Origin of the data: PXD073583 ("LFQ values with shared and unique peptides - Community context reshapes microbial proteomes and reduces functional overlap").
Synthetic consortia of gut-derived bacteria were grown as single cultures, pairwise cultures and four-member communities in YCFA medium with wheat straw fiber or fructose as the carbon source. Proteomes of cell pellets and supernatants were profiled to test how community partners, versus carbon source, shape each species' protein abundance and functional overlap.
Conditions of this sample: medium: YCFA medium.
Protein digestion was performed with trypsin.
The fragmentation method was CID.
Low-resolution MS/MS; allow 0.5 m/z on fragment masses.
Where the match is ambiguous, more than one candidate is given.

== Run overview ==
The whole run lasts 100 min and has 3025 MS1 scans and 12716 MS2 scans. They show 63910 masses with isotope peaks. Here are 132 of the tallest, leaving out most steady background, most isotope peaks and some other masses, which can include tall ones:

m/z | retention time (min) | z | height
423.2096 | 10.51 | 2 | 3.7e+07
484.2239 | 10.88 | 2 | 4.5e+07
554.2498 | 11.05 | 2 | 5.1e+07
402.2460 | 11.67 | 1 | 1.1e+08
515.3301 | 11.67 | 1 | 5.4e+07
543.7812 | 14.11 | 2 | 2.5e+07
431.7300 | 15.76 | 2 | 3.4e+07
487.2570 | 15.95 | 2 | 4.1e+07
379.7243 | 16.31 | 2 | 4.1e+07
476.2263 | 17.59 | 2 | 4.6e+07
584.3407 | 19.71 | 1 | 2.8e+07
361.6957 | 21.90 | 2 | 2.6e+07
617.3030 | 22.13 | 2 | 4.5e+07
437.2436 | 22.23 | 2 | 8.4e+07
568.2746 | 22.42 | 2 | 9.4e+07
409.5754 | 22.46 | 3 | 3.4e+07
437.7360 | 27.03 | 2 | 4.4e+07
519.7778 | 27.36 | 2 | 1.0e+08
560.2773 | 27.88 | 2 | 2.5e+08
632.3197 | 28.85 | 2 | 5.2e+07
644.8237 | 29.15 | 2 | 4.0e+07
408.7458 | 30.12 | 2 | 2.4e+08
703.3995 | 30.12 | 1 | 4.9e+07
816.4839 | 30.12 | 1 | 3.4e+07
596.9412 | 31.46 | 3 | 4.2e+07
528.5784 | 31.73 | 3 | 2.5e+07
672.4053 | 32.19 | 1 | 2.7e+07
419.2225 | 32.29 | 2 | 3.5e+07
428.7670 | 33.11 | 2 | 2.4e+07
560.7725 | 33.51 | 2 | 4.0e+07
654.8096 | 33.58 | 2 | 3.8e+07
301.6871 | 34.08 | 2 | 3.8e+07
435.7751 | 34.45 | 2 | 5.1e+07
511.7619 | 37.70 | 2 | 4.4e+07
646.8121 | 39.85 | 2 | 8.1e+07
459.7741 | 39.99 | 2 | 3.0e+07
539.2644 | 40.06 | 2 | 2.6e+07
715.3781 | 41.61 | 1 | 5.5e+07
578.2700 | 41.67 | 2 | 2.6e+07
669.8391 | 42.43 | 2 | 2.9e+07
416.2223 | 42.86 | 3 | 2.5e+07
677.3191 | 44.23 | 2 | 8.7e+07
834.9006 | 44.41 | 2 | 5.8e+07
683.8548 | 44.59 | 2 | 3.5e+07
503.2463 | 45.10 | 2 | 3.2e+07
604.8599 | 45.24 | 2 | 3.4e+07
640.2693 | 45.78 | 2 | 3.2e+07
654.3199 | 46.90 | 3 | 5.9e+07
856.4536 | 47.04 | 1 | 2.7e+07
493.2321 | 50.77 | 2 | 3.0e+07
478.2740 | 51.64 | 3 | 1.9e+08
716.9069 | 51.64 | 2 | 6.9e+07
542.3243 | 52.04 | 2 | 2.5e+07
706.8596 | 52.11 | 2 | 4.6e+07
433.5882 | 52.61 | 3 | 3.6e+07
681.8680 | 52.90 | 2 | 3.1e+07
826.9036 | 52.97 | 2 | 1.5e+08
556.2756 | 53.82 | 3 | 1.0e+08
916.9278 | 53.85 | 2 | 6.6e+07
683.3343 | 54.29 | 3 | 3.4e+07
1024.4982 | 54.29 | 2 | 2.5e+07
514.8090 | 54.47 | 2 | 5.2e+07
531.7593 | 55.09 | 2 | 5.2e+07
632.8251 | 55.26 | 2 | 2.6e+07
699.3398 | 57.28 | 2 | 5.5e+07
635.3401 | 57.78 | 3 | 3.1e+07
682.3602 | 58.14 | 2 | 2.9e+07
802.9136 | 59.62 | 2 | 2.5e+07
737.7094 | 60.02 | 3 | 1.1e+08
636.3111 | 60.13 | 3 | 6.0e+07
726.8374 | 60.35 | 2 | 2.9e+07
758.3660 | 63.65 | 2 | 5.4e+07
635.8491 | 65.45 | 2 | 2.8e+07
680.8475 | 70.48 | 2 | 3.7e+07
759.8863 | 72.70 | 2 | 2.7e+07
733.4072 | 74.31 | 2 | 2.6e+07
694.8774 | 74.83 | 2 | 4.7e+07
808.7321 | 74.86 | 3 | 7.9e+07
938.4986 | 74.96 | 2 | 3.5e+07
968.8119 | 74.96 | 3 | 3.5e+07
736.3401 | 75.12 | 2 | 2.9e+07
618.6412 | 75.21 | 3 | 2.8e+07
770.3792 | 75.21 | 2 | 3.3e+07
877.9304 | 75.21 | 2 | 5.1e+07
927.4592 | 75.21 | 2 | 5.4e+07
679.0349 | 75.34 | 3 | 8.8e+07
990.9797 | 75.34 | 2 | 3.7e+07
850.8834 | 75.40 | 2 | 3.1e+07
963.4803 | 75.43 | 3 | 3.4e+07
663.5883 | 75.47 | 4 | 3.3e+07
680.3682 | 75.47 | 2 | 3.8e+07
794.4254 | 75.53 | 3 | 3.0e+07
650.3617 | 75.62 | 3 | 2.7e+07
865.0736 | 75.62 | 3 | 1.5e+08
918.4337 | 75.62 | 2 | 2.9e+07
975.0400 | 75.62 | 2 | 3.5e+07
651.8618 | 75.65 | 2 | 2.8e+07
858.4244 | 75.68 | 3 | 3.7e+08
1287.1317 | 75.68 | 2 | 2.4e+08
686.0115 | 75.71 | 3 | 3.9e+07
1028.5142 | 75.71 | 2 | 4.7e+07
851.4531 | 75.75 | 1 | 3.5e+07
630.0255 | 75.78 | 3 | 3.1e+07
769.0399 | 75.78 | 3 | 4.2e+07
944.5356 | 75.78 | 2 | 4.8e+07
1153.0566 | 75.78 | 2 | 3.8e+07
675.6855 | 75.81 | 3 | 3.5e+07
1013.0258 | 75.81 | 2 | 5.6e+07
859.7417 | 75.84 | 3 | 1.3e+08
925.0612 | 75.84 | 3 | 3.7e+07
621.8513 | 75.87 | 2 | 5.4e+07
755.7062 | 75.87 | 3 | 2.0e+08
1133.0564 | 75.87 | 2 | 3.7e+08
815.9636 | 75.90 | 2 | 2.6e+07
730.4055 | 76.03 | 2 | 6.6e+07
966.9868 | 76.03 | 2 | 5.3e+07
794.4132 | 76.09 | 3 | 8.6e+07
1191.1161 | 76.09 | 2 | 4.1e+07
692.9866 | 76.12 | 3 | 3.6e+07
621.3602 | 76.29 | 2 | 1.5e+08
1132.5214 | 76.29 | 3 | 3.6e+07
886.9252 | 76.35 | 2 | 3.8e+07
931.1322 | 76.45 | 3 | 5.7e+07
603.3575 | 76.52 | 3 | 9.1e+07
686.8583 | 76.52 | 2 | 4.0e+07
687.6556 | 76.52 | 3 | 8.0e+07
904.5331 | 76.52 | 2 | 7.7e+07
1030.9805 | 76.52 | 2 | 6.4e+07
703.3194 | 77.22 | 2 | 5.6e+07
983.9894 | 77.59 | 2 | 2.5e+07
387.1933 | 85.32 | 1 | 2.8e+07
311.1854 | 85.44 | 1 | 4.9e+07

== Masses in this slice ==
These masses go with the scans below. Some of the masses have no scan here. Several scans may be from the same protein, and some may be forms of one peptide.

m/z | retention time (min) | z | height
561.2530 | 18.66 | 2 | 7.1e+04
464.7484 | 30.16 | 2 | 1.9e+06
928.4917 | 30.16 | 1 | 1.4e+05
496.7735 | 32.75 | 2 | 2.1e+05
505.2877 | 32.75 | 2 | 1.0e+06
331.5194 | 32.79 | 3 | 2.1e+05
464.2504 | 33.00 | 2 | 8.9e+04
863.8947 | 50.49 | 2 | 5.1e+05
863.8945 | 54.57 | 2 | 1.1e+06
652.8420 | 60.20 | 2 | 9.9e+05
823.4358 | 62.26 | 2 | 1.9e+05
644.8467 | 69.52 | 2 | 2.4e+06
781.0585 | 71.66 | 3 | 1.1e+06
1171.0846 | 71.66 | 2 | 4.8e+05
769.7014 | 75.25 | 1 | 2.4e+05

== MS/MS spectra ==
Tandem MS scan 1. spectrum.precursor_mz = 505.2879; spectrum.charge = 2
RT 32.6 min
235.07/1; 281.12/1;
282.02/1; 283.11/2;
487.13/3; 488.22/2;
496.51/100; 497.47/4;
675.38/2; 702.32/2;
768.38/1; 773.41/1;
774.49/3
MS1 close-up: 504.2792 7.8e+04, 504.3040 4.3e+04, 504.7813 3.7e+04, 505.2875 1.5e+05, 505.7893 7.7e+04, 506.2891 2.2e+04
Likeliest peptide: QLEELHIK [0.60]
Protein: Aspartate--tRNA ligase (aspS, A0A1M6BWM7, Butyrivibrio fibrisolvens), if the peptide is right
Assignments:
496.51	precursor-18(2+)

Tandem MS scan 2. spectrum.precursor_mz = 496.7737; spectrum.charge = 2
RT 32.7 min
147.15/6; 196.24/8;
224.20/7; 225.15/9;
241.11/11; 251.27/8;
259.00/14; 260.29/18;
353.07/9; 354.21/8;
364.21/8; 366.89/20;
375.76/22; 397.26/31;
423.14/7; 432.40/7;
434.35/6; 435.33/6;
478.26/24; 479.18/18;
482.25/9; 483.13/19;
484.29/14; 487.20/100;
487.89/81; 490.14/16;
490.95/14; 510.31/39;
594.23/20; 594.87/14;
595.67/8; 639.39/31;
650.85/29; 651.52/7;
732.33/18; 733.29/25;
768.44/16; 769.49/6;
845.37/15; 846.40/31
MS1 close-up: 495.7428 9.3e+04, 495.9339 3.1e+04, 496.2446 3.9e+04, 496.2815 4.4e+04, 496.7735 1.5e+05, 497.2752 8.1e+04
Likeliest peptide: (-17.03)-QLEELHIK [0.99]
Protein: Aspartate--tRNA ligase (aspS, A0A1M6BWM7, Butyrivibrio fibrisolvens)
Assignments:
147.15	y1
260.29	y2
397.26	y3
510.31	y4
639.39	y5
768.44	y6
225.15	b2
483.13	b4
733.29	b6
846.40	b7
375.76	y6-18(2+)
432.40	y7-18(2+)
487.89	precursor-18(2+)
769.49	y6 M+1

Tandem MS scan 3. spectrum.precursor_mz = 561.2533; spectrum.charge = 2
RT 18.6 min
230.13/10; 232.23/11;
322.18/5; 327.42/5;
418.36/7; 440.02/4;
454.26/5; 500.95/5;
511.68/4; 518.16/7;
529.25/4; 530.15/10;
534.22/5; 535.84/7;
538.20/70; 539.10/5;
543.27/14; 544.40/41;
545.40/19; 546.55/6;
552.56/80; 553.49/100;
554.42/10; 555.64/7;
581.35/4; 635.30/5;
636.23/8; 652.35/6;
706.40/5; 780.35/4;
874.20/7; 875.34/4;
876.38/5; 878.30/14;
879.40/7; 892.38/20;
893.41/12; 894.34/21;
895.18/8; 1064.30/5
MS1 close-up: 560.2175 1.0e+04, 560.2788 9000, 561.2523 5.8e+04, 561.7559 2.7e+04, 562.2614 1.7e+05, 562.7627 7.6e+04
Likeliest peptide: unidentified

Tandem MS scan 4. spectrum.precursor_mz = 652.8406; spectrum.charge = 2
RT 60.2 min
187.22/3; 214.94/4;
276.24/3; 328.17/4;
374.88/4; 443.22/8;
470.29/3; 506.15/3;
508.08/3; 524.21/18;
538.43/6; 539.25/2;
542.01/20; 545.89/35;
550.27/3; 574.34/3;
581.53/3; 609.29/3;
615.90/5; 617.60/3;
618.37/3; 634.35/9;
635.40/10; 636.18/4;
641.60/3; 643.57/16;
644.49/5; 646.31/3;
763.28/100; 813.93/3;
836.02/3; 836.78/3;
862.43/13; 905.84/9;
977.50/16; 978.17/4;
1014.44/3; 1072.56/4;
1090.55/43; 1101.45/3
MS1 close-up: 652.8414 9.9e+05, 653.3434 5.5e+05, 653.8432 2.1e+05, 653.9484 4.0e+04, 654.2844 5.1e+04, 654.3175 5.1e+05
Likeliest peptide: TILDVPM(+15.99)DLSGK [0.99]
Protein: 5'-nucleotidase (SAMN02745229_03951, A0A1M6FPE3, Butyrivibrio fibrisolvens)
Assignments:
763.28	y7
862.43	y8
977.50	y9
1090.55	y10
545.89	y10(2+)
214.94	b2
328.17	b3
443.22	b4
1014.44	b9
1101.45	b10
1072.56	y10-18
524.21	b5-18
643.57	precursor-18(2+)

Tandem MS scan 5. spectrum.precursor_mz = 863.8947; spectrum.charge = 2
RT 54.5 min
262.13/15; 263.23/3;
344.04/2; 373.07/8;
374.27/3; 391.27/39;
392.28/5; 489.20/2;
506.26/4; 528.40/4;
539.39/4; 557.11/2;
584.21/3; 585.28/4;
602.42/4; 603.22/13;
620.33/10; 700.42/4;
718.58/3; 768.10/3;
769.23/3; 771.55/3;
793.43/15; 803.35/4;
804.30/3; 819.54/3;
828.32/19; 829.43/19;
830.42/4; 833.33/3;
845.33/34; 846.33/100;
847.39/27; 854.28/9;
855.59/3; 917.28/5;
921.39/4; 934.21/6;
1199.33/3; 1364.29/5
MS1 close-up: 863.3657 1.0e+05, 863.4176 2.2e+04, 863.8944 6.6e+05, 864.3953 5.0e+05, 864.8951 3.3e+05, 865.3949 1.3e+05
Likeliest peptide: NAQDVM(+15.99)MGAPSFVTDK [0.50]; alternatively NAQDVMM(+15.99)GAPSFVTDK [0.40]
The doubt is over which residue is modified.
Protein: Aspartate--tRNA ligase (aspS, A0A1M6BWM7, Butyrivibrio fibrisolvens)
Assignments (first sequence):
262.13	y2
793.43	y7
921.39	y9
1199.33	y11
771.55	y14(2+)
528.40	b5
934.21	b9
845.33	b8-18
917.28	b9-17
846.33	b8-17 or y8-18

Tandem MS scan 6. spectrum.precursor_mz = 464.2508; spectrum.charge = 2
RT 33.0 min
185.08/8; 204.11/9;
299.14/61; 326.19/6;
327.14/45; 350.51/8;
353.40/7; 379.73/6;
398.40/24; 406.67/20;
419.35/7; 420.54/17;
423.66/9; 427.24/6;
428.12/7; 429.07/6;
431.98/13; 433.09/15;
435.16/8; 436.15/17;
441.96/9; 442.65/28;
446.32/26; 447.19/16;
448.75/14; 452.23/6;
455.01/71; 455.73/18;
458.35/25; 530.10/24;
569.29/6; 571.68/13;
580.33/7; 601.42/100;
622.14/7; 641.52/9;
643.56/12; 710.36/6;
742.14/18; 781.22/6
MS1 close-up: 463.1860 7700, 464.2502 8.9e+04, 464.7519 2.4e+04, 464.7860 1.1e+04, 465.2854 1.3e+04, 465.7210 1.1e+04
Likeliest peptide: YYANIVGK [0.85]
Protein: Flavorubredoxin (SAMN02745229_00510, A0A1M5T8L8, Butyrivibrio fibrisolvens)
Assignments:
204.11	y2
601.42	y6
327.14	b2
299.14	a2
455.01	precursor-18(2+)

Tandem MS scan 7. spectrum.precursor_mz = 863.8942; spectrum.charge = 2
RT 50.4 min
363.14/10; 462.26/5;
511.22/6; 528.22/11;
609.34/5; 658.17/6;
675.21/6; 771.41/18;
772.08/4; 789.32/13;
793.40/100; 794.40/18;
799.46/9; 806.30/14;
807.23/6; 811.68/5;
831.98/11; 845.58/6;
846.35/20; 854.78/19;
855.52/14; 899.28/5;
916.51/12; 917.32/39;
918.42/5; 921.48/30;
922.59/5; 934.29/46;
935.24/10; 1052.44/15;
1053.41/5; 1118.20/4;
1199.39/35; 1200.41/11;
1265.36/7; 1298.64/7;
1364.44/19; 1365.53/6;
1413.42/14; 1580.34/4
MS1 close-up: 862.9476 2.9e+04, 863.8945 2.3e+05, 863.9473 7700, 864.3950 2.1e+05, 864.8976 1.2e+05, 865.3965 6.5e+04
Likeliest peptide: NAQDVM(+15.99)MGAPSFVTDK [0.99]
Protein: Aspartate--tRNA ligase (aspS, A0A1M6BWM7, Butyrivibrio fibrisolvens)
Assignments:
363.14	y3
462.26	y4
609.34	y5
793.40	y7
921.48	y9
1052.44	y10
1199.39	y11
1298.64	y12
1413.42	y13
771.41	y14(2+)
528.22	b5
675.21	b6
806.30	b7
934.29	b9
1118.20	b11
1265.36	b12
1364.44	b13
511.22	b5-17
658.17	b6-17
789.32	b7-17
917.32	b9-17
846.35	y8-18 or b8-17
854.78	precursor-18(2+)
794.40	y7 M+1
807.23	b7 M+1
918.42	b9-17 M+1
922.59	y9 M+1
935.24	b9 M+1
1053.41	y10 M+1
1200.41	y11 M+1
1365.53	b13 M+1

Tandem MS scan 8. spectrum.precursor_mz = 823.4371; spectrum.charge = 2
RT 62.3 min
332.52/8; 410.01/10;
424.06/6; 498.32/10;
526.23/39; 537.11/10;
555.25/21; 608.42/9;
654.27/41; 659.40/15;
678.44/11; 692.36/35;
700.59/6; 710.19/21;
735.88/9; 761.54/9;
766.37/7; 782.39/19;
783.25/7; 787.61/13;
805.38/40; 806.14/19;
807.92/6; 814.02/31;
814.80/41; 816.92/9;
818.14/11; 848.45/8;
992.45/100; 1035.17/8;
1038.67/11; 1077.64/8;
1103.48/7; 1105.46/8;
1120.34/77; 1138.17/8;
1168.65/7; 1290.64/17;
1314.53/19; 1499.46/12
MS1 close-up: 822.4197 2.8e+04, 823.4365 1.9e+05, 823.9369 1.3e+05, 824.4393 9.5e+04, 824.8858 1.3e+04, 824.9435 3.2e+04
Likeliest peptide: no confident match

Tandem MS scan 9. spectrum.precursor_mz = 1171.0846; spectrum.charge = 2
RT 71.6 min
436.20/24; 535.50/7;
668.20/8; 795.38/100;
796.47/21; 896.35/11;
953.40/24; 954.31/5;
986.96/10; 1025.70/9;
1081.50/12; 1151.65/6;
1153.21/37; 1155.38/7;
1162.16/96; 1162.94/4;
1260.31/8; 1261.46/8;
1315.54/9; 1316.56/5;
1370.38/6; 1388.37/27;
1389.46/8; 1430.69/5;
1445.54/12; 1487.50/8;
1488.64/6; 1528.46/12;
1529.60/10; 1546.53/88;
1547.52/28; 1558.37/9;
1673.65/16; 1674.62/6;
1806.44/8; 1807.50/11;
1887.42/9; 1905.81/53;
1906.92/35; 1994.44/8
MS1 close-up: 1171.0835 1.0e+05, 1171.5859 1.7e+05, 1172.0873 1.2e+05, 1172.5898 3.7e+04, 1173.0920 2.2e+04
Likeliest peptide: GADVILVDAGDFSQGTPYVSTTK [0.99]
Protein: 5'-nucleotidase (SAMN02745229_03951, A0A1M6FPE3, Butyrivibrio fibrisolvens)
Assignments:
436.20	y4
535.50	y5
795.38	y7
896.35	y8
953.40	y9
1081.50	y10
1315.54	y12
1430.69	y13
1487.50	y14
1558.37	y15
1673.65	y16
668.20	b7
1260.31	b13
1388.37	b14
1445.54	b15
1546.53	b16
1905.81	b19
1151.65	y11-17
1155.38	b12-18
1370.38	b14-18
1528.46	b16-18
1162.16	precursor-18(2+)
796.47	y7 M+1
954.31	y9 M+1
1316.56	y12 M+1
1389.46	b14 M+1
1488.64	y14 M+1
1547.52	b16 M+1
1674.62	y16 M+1
1906.92	b19 M+1

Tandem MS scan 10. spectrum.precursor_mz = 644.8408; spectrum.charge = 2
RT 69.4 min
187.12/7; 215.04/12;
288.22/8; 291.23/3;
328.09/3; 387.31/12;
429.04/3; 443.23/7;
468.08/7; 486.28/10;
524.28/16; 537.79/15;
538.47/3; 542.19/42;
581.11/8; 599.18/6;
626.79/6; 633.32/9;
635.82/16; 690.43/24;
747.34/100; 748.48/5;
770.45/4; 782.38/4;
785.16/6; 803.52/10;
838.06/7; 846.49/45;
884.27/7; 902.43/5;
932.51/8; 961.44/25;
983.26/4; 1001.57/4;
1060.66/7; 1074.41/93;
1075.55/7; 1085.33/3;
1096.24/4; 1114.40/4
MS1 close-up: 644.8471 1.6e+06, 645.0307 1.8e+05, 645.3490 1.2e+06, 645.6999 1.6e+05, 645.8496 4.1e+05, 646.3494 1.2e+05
Relative to scan 4, this peptide measures about 16.00 Da lighter. Recurring here: scan 4's b2, b3 and b4. Moved by the same mass: that scan's b10 to 1085.33, y7 to 747.34, y8 to 846.49, y9 to 961.44, y10 to 1074.41.
Likeliest peptide: TILDVPMDLSGK [0.90]
Protein: 5'-nucleotidase (SAMN02745229_03951, A0A1M6FPE3, Butyrivibrio fibrisolvens)
Assignments:
291.23	y3
747.34	y7
846.49	y8
961.44	y9
1074.41	y10
537.79	y10(2+)
215.04	b2
328.09	b3
443.23	b4
542.19	b5
770.45	b7
1085.33	b10
387.31	y4-17
633.32	y6-17
524.28	b5-18
635.82	precursor-18(2+)
748.48	y7 M+1
1075.55	y10 M+1

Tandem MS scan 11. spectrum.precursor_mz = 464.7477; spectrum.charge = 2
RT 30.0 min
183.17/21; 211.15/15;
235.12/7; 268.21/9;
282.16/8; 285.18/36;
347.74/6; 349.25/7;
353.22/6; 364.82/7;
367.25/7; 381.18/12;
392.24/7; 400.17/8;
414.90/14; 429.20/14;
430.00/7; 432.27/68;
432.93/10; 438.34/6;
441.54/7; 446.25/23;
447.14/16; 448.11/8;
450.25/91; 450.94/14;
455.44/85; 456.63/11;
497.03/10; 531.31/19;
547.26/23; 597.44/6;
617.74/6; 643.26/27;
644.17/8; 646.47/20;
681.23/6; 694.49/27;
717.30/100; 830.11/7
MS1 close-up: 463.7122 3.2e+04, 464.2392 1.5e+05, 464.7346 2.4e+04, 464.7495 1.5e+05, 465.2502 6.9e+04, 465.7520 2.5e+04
Likeliest peptide: YAYVASVR [0.90]
Protein: 5'-nucleotidase (SAMN02745229_03951, A0A1M6FPE3, Butyrivibrio fibrisolvens)
Assignments:
432.27	y4
531.31	y5
694.49	y6
347.74	y6(2+)
235.12	b2
497.03	b4
455.44	precursor-18(2+)

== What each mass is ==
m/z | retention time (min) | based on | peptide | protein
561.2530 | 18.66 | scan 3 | unknown | -
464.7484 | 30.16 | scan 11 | YAYVASVR | 5'-nucleotidase (A0A1M6FPE3)
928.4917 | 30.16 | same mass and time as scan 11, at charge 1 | YAYVASVR | 5'-nucleotidase (A0A1M6FPE3)
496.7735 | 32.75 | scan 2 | (-17.03)-QLEELHIK | aspS
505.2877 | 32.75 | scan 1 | QLEELHIK (uncertain) | aspS, if the peptide is right
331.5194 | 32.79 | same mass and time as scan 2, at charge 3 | (-17.03)-QLEELHIK | aspS
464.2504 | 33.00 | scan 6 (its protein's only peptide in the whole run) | YYANIVGK | Flavorubredoxin (A0A1M5T8L8) (rests on one peptide)
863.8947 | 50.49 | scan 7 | NAQDVM(+15.99)MGAPSFVTDK | aspS
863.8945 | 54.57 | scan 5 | NAQDVM(+15.99)MGAPSFVTDK (site uncertain) | aspS
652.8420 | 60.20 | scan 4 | TILDVPM(+15.99)DLSGK | 5'-nucleotidase (A0A1M6FPE3)
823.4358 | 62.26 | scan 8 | unknown | -
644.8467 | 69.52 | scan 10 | TILDVPMDLSGK | 5'-nucleotidase (A0A1M6FPE3)
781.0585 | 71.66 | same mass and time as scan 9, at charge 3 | GADVILVDAGDFSQGTPYVSTTK | 5'-nucleotidase (A0A1M6FPE3)
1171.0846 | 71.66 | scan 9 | GADVILVDAGDFSQGTPYVSTTK | 5'-nucleotidase (A0A1M6FPE3)
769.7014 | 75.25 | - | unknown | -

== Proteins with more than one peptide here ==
- Scans 2, 5 and 7: 2 peptides of Aspartate--tRNA ligase (aspS, A0A1M6BWM7, Butyrivibrio fibrisolvens). These scans cover residues 561-584 of its 591 residues. Scan 1 may belong here too.
- Scans 4, 9, 10 and 11: 3 peptides of 5'-nucleotidase (SAMN02745229_03951, A0A1M6FPE3, Butyrivibrio fibrisolvens). These scans cover residues 41-52, 68-75 and 82-104 of its 554 residues.